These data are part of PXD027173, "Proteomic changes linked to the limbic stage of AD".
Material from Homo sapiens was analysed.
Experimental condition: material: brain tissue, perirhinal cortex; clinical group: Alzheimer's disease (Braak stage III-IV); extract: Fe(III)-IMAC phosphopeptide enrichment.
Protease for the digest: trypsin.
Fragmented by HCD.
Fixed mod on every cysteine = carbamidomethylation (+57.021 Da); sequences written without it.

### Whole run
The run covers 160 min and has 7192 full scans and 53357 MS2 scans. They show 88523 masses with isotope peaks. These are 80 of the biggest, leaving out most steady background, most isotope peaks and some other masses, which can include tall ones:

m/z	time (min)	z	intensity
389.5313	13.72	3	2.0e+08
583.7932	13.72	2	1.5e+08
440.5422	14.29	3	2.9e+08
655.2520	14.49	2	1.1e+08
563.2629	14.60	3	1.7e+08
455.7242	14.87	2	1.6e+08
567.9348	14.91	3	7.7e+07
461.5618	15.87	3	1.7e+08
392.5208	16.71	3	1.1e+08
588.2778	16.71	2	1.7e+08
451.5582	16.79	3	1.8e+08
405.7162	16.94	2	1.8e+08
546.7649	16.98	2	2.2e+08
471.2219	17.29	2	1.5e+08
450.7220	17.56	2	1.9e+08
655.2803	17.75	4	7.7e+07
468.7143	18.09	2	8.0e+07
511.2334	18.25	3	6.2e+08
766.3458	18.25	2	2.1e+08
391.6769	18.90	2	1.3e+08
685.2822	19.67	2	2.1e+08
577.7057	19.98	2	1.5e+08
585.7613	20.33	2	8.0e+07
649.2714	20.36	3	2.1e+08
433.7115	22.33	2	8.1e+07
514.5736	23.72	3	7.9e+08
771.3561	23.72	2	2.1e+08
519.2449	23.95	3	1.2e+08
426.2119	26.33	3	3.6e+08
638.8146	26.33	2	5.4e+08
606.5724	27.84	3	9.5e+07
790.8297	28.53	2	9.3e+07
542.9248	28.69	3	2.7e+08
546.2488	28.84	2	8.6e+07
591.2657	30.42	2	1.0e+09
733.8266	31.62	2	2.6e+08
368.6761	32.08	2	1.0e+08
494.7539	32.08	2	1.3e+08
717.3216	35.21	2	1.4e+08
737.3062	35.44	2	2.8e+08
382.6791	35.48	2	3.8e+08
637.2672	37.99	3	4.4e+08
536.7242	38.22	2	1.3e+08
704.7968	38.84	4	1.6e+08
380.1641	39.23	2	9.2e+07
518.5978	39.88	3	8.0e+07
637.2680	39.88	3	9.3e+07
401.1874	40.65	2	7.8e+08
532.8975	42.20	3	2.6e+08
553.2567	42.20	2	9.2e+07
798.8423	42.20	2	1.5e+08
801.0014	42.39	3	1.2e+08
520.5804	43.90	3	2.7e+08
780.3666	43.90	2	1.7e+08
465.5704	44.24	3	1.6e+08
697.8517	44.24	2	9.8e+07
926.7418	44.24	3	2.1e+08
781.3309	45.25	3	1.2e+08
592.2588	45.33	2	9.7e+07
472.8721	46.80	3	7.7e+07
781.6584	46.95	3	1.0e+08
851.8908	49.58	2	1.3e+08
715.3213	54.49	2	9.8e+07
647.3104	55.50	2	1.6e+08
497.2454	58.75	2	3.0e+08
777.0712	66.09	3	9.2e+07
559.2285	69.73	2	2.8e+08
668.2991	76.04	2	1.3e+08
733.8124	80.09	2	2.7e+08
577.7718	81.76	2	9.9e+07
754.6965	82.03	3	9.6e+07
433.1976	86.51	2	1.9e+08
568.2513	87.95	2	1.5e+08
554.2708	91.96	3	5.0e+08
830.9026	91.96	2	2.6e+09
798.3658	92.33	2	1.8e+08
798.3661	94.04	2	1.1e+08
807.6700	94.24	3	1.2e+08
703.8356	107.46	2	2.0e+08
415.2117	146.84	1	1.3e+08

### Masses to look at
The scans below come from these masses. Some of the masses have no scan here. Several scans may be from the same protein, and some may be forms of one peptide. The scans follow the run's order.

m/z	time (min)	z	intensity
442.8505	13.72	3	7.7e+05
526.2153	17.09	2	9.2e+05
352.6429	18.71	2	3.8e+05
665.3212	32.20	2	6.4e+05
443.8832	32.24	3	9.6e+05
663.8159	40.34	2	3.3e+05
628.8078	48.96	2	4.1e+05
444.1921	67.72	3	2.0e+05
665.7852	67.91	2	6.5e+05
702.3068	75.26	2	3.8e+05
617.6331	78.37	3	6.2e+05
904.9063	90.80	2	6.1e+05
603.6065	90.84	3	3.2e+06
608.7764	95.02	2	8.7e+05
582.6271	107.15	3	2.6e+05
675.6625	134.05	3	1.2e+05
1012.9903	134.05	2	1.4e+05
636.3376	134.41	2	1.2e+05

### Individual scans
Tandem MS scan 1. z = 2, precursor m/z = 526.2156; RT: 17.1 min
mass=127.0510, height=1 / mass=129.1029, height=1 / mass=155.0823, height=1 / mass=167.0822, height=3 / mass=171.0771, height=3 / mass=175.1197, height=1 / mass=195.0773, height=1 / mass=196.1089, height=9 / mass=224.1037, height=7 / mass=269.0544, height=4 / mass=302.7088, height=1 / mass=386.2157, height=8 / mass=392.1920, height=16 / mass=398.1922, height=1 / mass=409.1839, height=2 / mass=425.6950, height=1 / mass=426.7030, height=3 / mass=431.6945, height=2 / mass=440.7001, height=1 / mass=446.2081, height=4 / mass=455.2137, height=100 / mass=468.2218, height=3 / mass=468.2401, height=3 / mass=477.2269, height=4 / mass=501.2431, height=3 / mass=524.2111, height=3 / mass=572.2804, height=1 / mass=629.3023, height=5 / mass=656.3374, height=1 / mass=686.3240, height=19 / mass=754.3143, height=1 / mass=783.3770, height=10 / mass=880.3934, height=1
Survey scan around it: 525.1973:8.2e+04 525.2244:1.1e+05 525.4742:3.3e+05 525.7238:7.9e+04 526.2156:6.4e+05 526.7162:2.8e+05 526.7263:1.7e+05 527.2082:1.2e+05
What it could be:
* TS[Phospho]PGGADGGPR (confidence 98%)
Annotation: 171.0771 b2-H3PO4, 175.1197 y1, 269.0544 b2, 386.2157 y4, 392.1920 y9++, 426.7030 y10-H3PO4++, 477.2269 precursor-H3PO4++, 501.2431 y5, 572.2804 y6, 629.3023 y7, 686.3240 y8, 783.3770 y9

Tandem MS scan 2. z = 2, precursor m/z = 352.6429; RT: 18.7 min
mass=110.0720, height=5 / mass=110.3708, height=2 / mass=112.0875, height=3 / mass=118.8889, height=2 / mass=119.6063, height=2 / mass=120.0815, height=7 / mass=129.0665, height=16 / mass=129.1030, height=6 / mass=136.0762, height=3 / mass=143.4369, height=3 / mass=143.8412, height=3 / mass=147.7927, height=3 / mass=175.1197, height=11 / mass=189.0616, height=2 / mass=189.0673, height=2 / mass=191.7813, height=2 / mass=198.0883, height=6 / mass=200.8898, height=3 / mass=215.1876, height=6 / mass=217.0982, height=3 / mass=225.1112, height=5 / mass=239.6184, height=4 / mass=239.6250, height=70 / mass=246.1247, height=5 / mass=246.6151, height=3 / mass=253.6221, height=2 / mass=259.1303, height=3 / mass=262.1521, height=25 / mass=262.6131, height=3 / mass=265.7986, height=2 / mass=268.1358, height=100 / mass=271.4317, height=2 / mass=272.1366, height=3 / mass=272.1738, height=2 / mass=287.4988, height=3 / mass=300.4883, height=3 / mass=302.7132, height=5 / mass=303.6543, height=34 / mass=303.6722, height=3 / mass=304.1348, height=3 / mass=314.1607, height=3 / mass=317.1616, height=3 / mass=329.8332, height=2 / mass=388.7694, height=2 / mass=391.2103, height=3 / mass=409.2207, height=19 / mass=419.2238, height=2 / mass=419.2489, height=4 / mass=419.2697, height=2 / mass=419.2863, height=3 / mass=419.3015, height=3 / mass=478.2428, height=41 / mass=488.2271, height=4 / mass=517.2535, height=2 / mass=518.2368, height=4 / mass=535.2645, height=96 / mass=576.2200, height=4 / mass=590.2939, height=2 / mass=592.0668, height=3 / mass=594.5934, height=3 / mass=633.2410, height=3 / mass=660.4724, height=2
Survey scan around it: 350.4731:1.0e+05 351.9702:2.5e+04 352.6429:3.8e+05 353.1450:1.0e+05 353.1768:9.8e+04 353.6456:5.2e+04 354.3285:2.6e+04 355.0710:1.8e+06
What it could be: not identified

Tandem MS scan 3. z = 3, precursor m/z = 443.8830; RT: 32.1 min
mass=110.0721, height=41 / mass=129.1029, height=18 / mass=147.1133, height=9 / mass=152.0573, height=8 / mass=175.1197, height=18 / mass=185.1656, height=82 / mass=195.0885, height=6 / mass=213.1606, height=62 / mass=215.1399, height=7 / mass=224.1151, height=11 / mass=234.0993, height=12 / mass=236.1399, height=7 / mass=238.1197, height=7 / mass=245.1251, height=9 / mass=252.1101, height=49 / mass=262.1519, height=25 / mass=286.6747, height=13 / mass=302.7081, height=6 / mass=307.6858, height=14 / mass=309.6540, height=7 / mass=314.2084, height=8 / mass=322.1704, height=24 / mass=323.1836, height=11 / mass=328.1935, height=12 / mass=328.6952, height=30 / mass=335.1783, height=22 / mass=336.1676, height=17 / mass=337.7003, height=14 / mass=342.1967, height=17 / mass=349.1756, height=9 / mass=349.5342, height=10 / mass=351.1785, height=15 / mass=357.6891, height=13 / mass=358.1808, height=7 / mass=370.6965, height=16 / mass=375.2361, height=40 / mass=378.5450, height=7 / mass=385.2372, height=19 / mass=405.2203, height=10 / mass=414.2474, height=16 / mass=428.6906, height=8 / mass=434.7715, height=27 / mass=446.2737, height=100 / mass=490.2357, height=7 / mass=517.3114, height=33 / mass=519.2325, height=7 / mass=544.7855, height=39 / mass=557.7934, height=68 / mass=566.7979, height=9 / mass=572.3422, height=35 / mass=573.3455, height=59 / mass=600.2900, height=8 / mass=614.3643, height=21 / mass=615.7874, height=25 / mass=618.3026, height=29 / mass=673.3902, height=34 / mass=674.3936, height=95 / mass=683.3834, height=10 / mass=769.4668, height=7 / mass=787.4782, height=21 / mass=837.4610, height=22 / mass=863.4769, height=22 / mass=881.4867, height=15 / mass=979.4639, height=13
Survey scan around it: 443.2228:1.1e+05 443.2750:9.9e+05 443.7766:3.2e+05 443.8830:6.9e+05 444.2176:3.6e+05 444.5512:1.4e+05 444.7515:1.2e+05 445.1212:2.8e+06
What it could be:
* VGGHPTS[Phospho]PAALSR (confidence 98%)
Annotation: 110.0721 H immonium, 129.1029 a2, 175.1197 y1, 245.1251 y2-NH3, 252.1101 internal GGH, 262.1519 y2, 307.6858 y6++, 309.6540 b7-H3PO4++, 323.1836 a4, 336.1676 internal HPT, 342.1967 y7-H3PO4++, 351.1785 b4, 358.1808 b8-H3PO4++, 375.2361 y3, 446.2737 y4, 490.2357 y9++, 517.3114 y5, 566.7979 y12-H3PO4++, 614.3643 y6, 615.7874 y12++, 618.3026 b7-H3PO4, 683.3834 y7-H3PO4, 881.4867 y9-H3PO4, 979.4639 y9

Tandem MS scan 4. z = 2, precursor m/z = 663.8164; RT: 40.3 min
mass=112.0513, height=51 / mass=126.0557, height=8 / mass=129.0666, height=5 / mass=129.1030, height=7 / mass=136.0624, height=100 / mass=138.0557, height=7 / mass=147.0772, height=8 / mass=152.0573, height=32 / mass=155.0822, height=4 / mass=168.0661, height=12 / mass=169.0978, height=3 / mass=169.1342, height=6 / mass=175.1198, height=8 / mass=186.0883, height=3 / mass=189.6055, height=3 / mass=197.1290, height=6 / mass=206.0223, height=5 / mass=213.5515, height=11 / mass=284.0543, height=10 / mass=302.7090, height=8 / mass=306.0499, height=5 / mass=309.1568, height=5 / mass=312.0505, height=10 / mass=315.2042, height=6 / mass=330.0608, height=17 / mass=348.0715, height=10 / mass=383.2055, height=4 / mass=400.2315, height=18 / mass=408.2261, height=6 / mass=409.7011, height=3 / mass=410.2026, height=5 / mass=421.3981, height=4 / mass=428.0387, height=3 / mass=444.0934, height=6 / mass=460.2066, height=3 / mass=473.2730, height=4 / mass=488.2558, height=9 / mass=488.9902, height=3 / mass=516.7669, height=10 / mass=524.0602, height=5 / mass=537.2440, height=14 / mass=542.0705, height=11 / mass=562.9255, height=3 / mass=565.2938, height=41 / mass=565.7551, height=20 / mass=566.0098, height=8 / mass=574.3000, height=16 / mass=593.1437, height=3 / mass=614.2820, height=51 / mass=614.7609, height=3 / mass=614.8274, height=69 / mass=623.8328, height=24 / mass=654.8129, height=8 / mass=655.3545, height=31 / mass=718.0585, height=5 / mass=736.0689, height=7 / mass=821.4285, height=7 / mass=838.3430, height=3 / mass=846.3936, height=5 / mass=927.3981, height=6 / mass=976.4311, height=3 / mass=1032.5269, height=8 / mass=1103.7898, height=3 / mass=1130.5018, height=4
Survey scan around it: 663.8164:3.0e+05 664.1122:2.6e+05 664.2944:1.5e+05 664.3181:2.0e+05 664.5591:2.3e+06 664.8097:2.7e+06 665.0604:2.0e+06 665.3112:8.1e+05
What it could be:
* VPGPGPS[Phospho]PSAPQR (confidence 99%)
Annotation: 155.0822 internal PG, 169.0978 internal AP, 169.1342 a2, 175.1198 y1, 197.1290 b2, 309.1568 internal PGPG, 383.2055 y3-NH3, 400.2315 y3, 408.2261 b5, 460.2066 y8++, 488.2558 y10-H3PO4++, 516.7669 y11-H3PO4++, 537.2440 y10++, 565.2938 y12-H3PO4++, 565.7551 y11++, 574.3000 b7-H3PO4, 614.2820 y12++, 614.8274 precursor-H3PO4++, 654.8129 precursor-H2O++, 655.3545 y6, 821.4285 y8-H3PO4, 927.3981 b10, 976.4311 y9, 1032.5269 y11-H3PO4, 1130.5018 y11

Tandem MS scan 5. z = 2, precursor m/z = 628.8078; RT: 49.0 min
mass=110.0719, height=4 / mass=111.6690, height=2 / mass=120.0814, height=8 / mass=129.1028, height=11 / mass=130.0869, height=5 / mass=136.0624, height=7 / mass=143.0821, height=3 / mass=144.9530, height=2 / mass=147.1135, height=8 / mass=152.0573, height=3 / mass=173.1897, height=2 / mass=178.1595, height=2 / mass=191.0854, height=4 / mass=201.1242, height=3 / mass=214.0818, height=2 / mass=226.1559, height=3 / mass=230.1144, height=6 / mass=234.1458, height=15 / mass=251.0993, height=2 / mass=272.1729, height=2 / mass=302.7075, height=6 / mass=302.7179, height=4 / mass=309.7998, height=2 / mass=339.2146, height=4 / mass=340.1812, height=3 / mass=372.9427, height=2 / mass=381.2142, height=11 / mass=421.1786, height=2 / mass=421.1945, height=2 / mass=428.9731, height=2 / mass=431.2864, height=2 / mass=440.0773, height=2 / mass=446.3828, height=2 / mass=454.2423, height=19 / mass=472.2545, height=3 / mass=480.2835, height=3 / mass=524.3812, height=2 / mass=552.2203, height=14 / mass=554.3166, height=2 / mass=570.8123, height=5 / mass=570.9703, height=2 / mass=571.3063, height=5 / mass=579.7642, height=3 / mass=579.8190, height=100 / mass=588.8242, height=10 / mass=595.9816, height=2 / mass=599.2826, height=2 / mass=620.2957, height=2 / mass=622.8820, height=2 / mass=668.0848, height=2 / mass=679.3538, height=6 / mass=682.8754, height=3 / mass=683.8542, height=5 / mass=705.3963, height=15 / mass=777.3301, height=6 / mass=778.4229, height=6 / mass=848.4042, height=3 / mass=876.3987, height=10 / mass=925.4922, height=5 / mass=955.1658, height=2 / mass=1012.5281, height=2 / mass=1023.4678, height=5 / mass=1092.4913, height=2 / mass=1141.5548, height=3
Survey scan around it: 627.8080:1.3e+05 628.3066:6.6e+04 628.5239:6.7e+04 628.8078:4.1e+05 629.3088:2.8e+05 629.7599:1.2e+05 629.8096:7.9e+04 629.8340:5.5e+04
What it could be:
* RIS[Phospho]DPQVFSK (confidence 99%)
Annotation: 120.0814 F immonium, 129.1028 y1-H2O, 130.0869 y1-NH3, 147.1135 y1, 234.1458 y2, 339.2146 b3-H3PO4, 340.1812 b6-H3PO4++, 381.2142 y3, 454.2423 b4-H3PO4, 472.2545 internal PQVF, 480.2835 y4, 552.2203 b4, 579.8190 precursor-H3PO4++, 620.2957 precursor-NH3++, 679.3538 b6-H3PO4, 705.3963 y6, 777.3301 b6, 778.4229 b7-H3PO4, 848.4042 a7, 876.3987 b7, 925.4922 b8-H3PO4, 1012.5281 b9-H3PO4, 1023.4678 b8, 1092.4913 b9-H2O

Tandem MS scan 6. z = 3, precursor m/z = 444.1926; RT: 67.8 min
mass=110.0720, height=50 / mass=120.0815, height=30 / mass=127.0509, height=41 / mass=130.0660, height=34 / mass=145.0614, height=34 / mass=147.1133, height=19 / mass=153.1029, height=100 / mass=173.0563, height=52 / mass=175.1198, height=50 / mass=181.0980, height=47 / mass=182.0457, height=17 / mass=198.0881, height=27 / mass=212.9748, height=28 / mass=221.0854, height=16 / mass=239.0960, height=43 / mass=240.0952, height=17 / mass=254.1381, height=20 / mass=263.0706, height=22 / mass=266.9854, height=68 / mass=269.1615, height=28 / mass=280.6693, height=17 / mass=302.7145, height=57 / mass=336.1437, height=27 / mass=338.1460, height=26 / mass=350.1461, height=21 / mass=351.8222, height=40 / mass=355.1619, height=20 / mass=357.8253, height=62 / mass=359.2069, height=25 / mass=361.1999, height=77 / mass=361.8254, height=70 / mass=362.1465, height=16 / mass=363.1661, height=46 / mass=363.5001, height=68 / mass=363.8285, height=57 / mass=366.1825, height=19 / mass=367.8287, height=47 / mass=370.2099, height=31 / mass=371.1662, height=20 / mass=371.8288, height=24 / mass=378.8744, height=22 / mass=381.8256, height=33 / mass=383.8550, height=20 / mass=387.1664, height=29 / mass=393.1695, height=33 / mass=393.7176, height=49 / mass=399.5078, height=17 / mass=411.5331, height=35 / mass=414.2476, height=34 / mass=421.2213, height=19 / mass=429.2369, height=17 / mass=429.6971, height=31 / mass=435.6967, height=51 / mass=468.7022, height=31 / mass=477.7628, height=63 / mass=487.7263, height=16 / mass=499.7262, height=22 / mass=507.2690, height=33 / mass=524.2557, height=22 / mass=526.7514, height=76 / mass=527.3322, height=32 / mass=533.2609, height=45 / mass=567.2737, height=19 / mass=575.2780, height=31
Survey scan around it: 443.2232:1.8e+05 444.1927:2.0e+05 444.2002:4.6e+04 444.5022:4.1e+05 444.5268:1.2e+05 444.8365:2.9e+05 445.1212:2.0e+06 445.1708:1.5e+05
What it could be:
* T[Phospho]PPAS[Phospho]PLHTHI (confidence 99%)
Annotation: 110.0720 H immonium, 181.0980 b2-H3PO4, 254.1381 y4++, 269.1615 y2, 359.2069 y6++, 370.2099 y3, 383.8550 y10+++, 393.7176 y7-H3PO4++, 411.5331 precursor-H3PO4+++, 429.2369 y8-H3PO4++, 477.7628 y9-H3PO4++, 507.2690 y4, 526.7514 y9++, 575.2780 y10++

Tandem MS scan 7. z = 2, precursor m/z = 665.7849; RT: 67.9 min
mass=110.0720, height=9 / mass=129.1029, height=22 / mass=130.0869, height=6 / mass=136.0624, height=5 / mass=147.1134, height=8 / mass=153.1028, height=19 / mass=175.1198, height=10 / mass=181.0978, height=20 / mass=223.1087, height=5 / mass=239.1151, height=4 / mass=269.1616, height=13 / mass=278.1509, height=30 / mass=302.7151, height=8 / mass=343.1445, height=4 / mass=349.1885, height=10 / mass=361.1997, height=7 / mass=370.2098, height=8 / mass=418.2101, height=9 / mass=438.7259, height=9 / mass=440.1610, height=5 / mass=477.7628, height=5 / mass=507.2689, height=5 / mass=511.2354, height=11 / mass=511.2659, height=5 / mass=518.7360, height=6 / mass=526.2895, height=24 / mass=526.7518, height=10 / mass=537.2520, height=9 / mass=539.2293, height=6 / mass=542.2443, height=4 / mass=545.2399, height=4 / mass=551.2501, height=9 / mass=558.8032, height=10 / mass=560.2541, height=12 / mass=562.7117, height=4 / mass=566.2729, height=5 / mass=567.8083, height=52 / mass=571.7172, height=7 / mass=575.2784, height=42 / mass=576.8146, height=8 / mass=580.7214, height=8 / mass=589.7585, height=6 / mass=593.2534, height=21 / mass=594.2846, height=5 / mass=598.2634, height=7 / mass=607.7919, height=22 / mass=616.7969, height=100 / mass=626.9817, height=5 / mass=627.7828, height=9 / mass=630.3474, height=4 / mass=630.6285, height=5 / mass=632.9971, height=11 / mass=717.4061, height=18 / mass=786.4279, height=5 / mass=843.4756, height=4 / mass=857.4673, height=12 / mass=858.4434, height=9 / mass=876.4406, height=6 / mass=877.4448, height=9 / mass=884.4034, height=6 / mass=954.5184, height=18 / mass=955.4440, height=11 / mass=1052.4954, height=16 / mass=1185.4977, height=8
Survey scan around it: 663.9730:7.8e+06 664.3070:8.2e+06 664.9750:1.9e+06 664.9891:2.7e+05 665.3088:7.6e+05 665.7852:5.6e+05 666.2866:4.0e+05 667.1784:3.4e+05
The same neutral mass as scan 6, at another charge and at about the same time. Recurring here: that scan's y2, y3, y4, y9++ and y10++.
What it could be:
* T[Phospho]PPAS[Phospho]PLHTHI (confidence 99%)
Annotation: 110.0720 H immonium, 181.0978 b2-H3PO4, 239.1151 internal HT, 269.1616 y2, 278.1509 b3-H3PO4, 349.1885 b4-H3PO4, 370.2098 y3, 477.7628 y9-H3PO4++, 507.2689 y4, 526.2895 y10-H3PO4++, 526.7518 y9++, 551.2501 b10-H3PO4++, 566.2729 y10-H2O++, 575.2784 y10++, 616.7969 precursor-H3PO4++, 717.4061 y6, 786.4279 y7-H3PO4, 857.4673 y8-H3PO4, 884.4034 y7, 954.5184 y9-H3PO4, 955.4440 y8, 1052.4954 y9

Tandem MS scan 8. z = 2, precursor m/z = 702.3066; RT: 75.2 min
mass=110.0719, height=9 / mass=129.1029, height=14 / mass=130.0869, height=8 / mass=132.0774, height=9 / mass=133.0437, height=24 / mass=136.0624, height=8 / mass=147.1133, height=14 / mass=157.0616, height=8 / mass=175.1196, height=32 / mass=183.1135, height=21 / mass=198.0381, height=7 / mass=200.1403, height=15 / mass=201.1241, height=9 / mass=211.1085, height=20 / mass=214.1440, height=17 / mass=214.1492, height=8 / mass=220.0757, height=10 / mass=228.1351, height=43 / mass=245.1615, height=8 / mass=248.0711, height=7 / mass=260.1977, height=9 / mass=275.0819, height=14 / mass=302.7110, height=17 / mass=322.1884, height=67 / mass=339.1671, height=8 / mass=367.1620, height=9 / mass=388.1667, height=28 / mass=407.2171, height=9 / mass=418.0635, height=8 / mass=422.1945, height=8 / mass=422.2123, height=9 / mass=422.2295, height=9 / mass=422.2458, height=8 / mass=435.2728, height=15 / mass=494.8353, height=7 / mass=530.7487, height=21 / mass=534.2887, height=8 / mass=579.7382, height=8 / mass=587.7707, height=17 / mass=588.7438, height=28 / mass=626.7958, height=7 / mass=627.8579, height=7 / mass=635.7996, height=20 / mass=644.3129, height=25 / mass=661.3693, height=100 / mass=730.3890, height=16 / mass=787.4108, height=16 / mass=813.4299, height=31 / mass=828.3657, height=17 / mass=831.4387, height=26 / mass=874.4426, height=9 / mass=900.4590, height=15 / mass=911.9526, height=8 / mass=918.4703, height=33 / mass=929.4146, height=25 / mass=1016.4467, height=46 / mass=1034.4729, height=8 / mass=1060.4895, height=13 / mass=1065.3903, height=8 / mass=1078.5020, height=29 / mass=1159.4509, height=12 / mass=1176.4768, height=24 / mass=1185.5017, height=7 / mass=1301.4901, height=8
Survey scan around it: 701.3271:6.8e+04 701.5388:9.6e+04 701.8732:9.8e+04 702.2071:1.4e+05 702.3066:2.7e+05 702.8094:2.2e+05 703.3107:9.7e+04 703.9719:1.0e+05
What it could be:
* LNCSTS[Phospho]PEIFR (confidence 99%)
Annotation: 133.0437 C(cam) immonium, 175.1196 y1, 200.1403 a2, 211.1085 b2-NH3, 220.0757 internal CS-CO, 228.1351 b2, 248.0711 internal CS, 275.0819 internal NC, 322.1884 y2, 388.1667 b3, 435.2728 y3, 579.7382 y9-H2O++, 588.7438 y9++, 661.3693 y5, 730.3890 y6-H3PO4, 828.3657 y6, 831.4387 y7-H3PO4, 918.4703 y8-H3PO4, 929.4146 y7, 1016.4467 y8, 1065.3903 b9-NH3, 1078.5020 y9-H3PO4, 1159.4509 y9-NH3, 1176.4768 y9

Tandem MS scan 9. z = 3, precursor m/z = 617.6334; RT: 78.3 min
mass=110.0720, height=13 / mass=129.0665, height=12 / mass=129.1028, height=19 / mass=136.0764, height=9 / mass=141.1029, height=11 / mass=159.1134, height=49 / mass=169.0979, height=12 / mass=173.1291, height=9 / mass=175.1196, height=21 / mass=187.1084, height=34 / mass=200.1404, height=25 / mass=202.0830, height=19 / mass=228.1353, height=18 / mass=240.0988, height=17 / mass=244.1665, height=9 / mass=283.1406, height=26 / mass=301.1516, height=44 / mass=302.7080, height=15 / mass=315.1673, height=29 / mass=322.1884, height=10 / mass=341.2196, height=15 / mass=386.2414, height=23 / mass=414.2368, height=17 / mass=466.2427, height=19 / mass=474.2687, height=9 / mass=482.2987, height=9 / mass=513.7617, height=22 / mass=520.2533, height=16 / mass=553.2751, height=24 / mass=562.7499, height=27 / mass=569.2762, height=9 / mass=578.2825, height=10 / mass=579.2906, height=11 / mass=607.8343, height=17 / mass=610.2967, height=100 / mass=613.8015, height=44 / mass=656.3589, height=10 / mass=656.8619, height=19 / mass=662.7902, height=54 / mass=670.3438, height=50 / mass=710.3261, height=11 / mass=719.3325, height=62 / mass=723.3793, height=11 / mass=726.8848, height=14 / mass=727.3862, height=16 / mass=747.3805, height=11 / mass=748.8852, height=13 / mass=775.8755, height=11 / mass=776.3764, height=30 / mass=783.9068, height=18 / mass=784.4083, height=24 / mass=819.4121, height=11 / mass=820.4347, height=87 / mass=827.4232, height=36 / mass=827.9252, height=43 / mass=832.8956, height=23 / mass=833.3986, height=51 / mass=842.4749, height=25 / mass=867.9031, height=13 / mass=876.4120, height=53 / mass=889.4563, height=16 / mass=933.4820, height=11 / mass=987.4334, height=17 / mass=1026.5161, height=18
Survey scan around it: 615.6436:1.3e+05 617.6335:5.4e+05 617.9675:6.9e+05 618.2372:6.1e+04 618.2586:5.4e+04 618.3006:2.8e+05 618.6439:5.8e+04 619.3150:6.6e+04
What it could be:
* VSNLLAEHS[Phospho]PLGSGAYR (confidence 99%)
Annotation: 110.0720 H immonium, 129.0665 internal GA, 136.0764 Y immonium, 159.1134 a2, 169.0979 b2-H2O, 175.1196 y1, 187.1084 b2, 200.1404 internal NL-CO, 202.0830 internal SN, 228.1353 internal NL, 283.1406 b3-H2O, 301.1516 b3, 315.1673 internal SNL, 341.2196 internal NLL, 386.2414 a4, 414.2368 b4, 466.2427 y4, 513.7617 y10-H3PO4++, 553.2751 y5, 562.7499 y10++, 578.2825 y11-H3PO4++, 610.2967 y6, 613.8015 y12-H3PO4++, 662.7902 y12++, 670.3438 y13-H3PO4++, 710.3261 y13-H2O++, 719.3325 y13++, 723.3793 y7, 726.8848 y14-H3PO4++, 727.3862 y14-H3PO4++ isotope, 775.8755 y14++, 783.9068 y15-H3PO4++, 784.4083 y15-H3PO4++ isotope, 820.4347 y8, 827.4232 y16-H3PO4++, 827.9252 y16-H3PO4++ isotope, 832.8956 y15++, 867.9031 y16-NH3++, 876.4120 y16++, 889.4563 y9-H3PO4, 933.4820 b9-H3PO4, 987.4334 y9, 1026.5161 y10-H3PO4

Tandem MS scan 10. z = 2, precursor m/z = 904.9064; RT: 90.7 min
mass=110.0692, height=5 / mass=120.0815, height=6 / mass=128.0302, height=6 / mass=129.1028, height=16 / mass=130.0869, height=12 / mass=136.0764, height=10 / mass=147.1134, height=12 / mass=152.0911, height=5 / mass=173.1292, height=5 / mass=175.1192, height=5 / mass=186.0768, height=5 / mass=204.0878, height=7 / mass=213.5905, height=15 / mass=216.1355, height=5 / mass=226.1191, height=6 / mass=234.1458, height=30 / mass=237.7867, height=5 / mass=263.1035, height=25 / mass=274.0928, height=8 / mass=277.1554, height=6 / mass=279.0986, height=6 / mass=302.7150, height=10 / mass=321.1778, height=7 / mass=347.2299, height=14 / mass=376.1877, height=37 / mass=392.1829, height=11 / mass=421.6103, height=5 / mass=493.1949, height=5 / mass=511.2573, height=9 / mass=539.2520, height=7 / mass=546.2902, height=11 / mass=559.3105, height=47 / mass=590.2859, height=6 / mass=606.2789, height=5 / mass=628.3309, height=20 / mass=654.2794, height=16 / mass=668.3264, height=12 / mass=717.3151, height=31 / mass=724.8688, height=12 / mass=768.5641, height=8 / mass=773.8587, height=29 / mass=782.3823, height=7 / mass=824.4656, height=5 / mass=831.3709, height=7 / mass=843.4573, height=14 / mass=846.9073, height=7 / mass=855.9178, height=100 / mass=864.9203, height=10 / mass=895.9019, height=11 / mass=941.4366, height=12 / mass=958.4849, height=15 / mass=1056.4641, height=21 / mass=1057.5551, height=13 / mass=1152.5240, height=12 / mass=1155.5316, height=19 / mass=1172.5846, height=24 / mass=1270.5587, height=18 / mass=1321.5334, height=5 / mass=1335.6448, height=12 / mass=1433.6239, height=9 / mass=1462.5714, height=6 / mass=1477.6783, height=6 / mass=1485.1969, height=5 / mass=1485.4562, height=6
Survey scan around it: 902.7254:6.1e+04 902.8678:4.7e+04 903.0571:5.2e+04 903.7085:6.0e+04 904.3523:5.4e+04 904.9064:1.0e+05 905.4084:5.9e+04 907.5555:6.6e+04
What it could be:
* FDLYDVDSKS[Phospho]PDLSK (confidence 95%)
Annotation: 120.0815 F immonium, 129.1028 y1-H2O, 130.0869 y1-NH3, 136.0764 Y immonium, 147.1134 y1, 216.1355 y2-H2O, 234.1458 y2, 263.1035 b2, 277.1554 internal LY, 279.0986 internal YD, 347.2299 y3, 376.1877 b3, 392.1829 internal DLY, 493.1949 internal YDVD, 511.2573 a4, 539.2520 b4, 559.3105 y5, 628.3309 y6-H3PO4, 654.2794 b5, 668.3264 y12-H3PO4++, 717.3151 y12++, 724.8688 y13-H3PO4++, 773.8587 y13++, 782.3823 y14-H3PO4++, 831.3709 y14++, 843.4573 y8-H3PO4, 855.9178 precursor-H3PO4++, 895.9019 precursor-H2O++, 941.4366 y8, 958.4849 y9-H3PO4, 1056.4641 y9, 1057.5551 y10-H3PO4, 1152.5240 b10-H3PO4, 1155.5316 y10, 1172.5846 y11-H3PO4, 1270.5587 y11, 1335.6448 y12-H3PO4, 1433.6239 y12, 1462.5714 b12, 1477.6783 b13-H3PO4

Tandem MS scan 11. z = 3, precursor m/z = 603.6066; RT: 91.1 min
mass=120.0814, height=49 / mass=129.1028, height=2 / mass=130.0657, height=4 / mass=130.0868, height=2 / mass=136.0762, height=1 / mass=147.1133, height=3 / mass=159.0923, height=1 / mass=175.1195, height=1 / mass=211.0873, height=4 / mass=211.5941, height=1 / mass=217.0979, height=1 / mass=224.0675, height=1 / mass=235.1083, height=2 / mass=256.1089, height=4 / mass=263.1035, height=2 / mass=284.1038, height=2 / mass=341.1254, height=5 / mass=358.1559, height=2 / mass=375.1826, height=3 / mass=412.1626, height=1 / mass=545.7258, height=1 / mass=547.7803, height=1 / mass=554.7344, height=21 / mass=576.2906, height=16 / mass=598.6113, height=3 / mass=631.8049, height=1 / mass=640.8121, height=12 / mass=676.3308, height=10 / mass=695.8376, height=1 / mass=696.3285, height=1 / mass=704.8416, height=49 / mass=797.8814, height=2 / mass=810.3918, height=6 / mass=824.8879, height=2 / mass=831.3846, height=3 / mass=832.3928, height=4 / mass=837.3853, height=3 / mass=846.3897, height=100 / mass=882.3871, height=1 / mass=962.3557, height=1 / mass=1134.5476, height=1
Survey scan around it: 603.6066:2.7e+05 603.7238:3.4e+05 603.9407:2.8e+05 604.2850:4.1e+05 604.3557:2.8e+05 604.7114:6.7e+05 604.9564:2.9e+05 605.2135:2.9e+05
What it could be:
* FDLYDVDSKS[Phospho]PDLSK (confidence 45%)
* FDLYDVDSKSPDLS[Phospho]K (confidence 5%)
* FDLYDVDS[Phospho]KSPDLSK (confidence 5%)
The peaks do not settle the modification site.
Annotation, assuming the first: 120.0814 F immonium, 129.1028 y1-H2O, 130.0868 y1-NH3, 136.0762 Y immonium, 147.1133 y1, 235.1083 a2, 263.1035 b2, 831.3846 y14++, 837.3853 y7-NH3

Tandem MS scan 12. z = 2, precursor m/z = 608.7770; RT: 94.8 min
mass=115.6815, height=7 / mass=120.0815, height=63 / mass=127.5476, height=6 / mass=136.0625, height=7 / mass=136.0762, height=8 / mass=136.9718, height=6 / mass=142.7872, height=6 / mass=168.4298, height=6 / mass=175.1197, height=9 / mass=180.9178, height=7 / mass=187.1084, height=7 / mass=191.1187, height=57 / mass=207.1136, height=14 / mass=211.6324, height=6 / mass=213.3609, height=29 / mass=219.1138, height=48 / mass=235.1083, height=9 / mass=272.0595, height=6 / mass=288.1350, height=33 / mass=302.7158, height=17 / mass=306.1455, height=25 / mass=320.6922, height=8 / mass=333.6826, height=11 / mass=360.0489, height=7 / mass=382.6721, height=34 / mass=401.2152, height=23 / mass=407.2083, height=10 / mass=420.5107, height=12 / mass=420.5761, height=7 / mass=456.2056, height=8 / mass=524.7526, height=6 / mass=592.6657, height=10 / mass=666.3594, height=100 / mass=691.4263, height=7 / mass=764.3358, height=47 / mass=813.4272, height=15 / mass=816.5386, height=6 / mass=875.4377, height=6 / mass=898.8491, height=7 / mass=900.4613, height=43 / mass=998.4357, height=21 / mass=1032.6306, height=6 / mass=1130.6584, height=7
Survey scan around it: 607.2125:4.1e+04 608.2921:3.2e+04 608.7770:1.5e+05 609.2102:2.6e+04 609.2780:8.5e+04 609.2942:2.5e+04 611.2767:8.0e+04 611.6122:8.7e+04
What it could be:
* AFSFPVS[Phospho]PER (confidence 99%)
Annotation: 120.0815 F immonium, 175.1197 y1, 191.1187 a2, 207.1136 internal FS-CO, 219.1138 b2, 235.1083 internal FS, 288.1350 b3-H2O, 306.1455 b3, 333.6826 y6-H3PO4++, 382.6721 y6++, 401.2152 y3, 456.2056 y7++, 666.3594 y6-H3PO4, 764.3358 y6, 813.4272 y7-H3PO4, 900.4613 y8-H3PO4, 998.4357 y8

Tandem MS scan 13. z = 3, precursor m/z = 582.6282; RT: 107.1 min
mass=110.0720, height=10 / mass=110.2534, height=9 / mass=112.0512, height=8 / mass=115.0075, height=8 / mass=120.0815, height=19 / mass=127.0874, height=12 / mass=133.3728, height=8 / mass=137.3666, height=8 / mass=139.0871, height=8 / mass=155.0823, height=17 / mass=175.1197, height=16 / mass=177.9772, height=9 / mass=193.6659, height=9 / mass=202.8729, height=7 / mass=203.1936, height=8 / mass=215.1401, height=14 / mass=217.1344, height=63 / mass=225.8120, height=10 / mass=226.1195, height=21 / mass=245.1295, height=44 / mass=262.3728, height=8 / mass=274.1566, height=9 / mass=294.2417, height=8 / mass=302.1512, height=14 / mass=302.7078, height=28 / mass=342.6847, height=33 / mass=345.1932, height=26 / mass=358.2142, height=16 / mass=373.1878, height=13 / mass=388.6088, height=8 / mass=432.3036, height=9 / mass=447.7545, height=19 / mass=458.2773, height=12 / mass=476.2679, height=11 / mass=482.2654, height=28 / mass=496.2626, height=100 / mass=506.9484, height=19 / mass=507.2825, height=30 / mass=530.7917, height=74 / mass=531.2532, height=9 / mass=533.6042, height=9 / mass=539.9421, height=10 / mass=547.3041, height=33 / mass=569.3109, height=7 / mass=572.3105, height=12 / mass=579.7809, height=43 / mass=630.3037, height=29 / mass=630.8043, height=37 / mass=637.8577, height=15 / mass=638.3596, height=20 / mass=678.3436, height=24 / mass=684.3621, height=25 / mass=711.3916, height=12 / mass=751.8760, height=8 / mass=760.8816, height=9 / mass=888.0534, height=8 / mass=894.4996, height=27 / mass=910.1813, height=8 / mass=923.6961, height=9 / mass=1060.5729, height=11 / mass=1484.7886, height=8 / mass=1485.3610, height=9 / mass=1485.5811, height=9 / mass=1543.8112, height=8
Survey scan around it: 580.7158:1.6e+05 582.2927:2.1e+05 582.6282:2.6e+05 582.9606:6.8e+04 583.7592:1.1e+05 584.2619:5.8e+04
What it could be:
* AGPFLTPS[Phospho]PLHAVAMR as its M+1 isotope (confidence 99%)
Annotation: 110.0720 H immonium, 120.0815 F immonium, 127.0874 internal GP-CO, 155.0823 internal GP, 175.1197 y1, 215.1401 internal LT, 217.1344 internal PF-CO, 226.1195 b3, 245.1295 internal PF, 274.1566 y5++, 302.1512 internal GPF, 342.6847 y6++, 345.1932 a4, 358.2142 internal PFL, 373.1878 b4, 447.7545 y8++, 476.2679 y4, 482.2654 y9-H3PO4++, 530.7917 y10-H3PO4++, 531.2532 y9++, 547.3041 y5, 569.3109 b6-H2O, 579.7809 y10++, 630.3037 y11++, 630.8043 y11++ isotope, 637.8577 y12-H3PO4++, 638.3596 y12-H3PO4++ isotope, 711.3916 y13-H3PO4++, 894.4996 y8, 1060.5729 y10-H3PO4

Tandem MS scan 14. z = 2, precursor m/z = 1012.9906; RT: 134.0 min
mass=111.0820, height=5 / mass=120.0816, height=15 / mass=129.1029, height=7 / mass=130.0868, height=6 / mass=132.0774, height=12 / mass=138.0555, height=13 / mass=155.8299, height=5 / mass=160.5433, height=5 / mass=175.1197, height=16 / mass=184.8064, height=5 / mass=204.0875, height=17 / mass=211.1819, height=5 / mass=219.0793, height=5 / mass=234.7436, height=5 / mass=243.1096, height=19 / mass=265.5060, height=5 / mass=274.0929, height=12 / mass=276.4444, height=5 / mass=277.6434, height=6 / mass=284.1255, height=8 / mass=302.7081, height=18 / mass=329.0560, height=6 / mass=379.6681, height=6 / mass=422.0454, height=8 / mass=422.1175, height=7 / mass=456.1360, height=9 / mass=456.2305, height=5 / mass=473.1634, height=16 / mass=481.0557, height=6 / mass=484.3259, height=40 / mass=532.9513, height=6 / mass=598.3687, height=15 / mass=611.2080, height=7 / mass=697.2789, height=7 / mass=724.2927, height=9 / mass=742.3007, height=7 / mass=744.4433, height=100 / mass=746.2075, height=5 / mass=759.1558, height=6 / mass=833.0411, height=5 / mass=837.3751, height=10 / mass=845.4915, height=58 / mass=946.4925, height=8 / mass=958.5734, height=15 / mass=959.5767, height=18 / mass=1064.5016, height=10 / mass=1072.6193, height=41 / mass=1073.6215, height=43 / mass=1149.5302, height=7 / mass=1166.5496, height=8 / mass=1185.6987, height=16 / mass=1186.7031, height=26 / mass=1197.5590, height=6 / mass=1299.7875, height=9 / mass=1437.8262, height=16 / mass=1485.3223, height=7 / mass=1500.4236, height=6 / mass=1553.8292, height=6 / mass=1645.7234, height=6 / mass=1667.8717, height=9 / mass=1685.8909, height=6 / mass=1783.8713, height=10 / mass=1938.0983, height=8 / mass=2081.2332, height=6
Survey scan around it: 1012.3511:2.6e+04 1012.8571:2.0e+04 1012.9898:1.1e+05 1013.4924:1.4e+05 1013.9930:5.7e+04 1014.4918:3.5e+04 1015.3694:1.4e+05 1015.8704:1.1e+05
What it could be:
* NQDDSS[Phospho]LLNLTPYPLVR (confidence 55%)
* NQDDS[Phospho]SLLNLTPYPLVR (confidence 45%)
The peaks do not settle the modification site.
Annotation, assuming the first: 175.1197 y1, 243.1096 b2, 456.1360 b4-NH3, 473.1634 b4, 484.3259 y4, 742.3007 b7-H3PO4, 744.4433 y6, 845.4915 y7, 958.5734 y8, 959.5767 y8 isotope, 1072.6193 y9, 1073.6215 y9 isotope, 1185.6987 y10

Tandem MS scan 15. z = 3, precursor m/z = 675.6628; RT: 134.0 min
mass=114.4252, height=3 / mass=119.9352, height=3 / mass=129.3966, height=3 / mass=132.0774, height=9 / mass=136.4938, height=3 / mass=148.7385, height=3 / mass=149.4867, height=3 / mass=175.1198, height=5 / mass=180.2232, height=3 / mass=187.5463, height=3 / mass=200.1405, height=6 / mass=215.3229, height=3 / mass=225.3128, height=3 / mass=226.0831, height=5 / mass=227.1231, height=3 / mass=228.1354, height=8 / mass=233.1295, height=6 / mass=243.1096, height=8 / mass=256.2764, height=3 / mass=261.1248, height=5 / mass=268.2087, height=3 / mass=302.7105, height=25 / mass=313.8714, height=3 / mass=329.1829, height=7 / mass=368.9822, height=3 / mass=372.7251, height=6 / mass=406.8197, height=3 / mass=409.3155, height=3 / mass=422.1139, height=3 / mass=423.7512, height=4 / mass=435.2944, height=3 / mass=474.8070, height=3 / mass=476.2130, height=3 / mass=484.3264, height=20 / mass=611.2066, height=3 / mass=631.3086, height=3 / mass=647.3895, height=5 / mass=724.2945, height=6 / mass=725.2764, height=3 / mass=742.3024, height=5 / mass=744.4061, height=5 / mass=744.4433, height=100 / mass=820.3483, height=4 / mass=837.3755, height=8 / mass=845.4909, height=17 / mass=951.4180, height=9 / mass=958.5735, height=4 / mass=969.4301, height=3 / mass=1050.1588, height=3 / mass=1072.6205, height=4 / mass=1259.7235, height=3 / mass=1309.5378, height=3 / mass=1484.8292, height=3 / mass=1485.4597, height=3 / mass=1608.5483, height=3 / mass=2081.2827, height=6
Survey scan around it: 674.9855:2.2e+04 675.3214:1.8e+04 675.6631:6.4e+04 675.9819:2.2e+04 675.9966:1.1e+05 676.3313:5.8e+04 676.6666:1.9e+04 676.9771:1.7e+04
What it could be:
* NQDDSS[Phospho]LLNLTPYPLVR (confidence 60%)
* NQDDS[Phospho]SLLNLTPYPLVR (confidence 35%)
The peaks do not settle the modification site.
Annotation, assuming the first: 175.1198 y1, 200.1405 internal LN-CO, 226.0831 b2-NH3, 228.1354 internal LN, 233.1295 internal PY-CO, 243.1096 b2, 261.1248 internal PY, 329.1829 internal NLT, 372.7251 y6++, 484.3264 y4, 647.3895 y5, 742.3024 b7-H3PO4, 744.4433 y6, 845.4909 y7, 958.5735 y8, 969.4301 b9-H3PO4, 1072.6205 y9

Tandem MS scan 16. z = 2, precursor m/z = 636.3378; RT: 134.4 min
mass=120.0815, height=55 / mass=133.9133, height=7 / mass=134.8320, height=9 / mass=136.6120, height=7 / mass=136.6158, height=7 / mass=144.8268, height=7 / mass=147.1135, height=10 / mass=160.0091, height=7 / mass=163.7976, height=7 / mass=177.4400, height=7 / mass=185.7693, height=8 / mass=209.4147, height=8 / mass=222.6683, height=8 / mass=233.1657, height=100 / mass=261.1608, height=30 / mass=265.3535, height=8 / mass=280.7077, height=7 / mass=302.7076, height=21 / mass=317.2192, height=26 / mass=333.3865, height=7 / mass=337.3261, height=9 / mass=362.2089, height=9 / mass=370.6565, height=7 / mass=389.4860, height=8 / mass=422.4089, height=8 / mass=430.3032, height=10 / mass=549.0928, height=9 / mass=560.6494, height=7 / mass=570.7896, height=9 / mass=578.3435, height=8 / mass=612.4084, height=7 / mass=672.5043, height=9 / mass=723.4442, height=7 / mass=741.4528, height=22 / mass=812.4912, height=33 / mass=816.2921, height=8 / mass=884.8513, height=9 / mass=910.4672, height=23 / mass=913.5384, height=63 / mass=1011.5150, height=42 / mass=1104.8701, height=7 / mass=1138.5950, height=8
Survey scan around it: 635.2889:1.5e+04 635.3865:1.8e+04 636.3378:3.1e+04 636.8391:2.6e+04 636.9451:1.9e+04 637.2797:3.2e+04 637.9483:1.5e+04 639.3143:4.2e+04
What it could be:
* LFTAES[Phospho]LIGLK (confidence 99%)
Annotation: 120.0815 F immonium, 147.1135 y1, 233.1657 a2, 261.1608 b2, 317.2192 y3, 362.2089 b3, 430.3032 y4, 570.7896 y10-H2O++, 612.4084 y6-H3PO4, 741.4528 y7-H3PO4, 812.4912 y8-H3PO4, 910.4672 y8, 913.5384 y9-H3PO4, 1011.5150 y9

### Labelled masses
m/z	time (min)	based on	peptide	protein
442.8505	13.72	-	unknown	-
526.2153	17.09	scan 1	TS[Phospho]PGGADGGPR	DACT3
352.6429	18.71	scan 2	unknown	-
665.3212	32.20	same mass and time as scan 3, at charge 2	VGGHPTS[Phospho]PAALSR	DACT3
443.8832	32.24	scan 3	VGGHPTS[Phospho]PAALSR	DACT3
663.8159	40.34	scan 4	VPGPGPS[Phospho]PSAPQR	DACT3
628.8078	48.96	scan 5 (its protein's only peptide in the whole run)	RIS[Phospho]DPQVFSK	FILIP1L (rests on one peptide)
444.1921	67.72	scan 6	T[Phospho]PPAS[Phospho]PLHTHI	CPNE5
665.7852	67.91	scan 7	T[Phospho]PPAS[Phospho]PLHTHI	CPNE5
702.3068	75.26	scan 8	LNCSTS[Phospho]PEIFR	LARP6
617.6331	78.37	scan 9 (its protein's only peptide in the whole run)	VSNLLAEHS[Phospho]PLGSGAYR	EPHA5 (rests on one peptide)
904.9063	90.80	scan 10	FDLYDVDSKS[Phospho]PDLSK	CPNE5
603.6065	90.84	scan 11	FDLYDVDSKS[Phospho]PDLSK (only a guess)	CPNE5, if the peptide is right
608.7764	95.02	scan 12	AFSFPVS[Phospho]PER	DACT3
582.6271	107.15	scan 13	AGPFLTPS[Phospho]PLHAVAMR as its M+1 isotope	DACT3
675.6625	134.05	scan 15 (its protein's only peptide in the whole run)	NQDDSS[Phospho]LLNLTPYPLVR (site uncertain)	RGS7BP (rests on one peptide)
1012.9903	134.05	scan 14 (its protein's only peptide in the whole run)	NQDDSS[Phospho]LLNLTPYPLVR (site uncertain)	RGS7BP (rests on one peptide)
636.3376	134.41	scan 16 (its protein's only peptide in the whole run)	LFTAES[Phospho]LIGLK	ARCN1 (rests on one peptide)

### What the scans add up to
- Scans 1, 3, 4, 12 and 13: 5 peptides of Dapper homolog 3 (DACT3, Q96B18). These scans cover residues 4-13, 212-227, 270-280, 310-322 and 499-511 of its 629 residues.
- Scans 6, 7 and 10: 2 peptides of Copine-5 (CPNE5, Q9HCH3). These scans cover residues 94-108 and 583-593 of its 593 residues. Scan 11 may belong here too.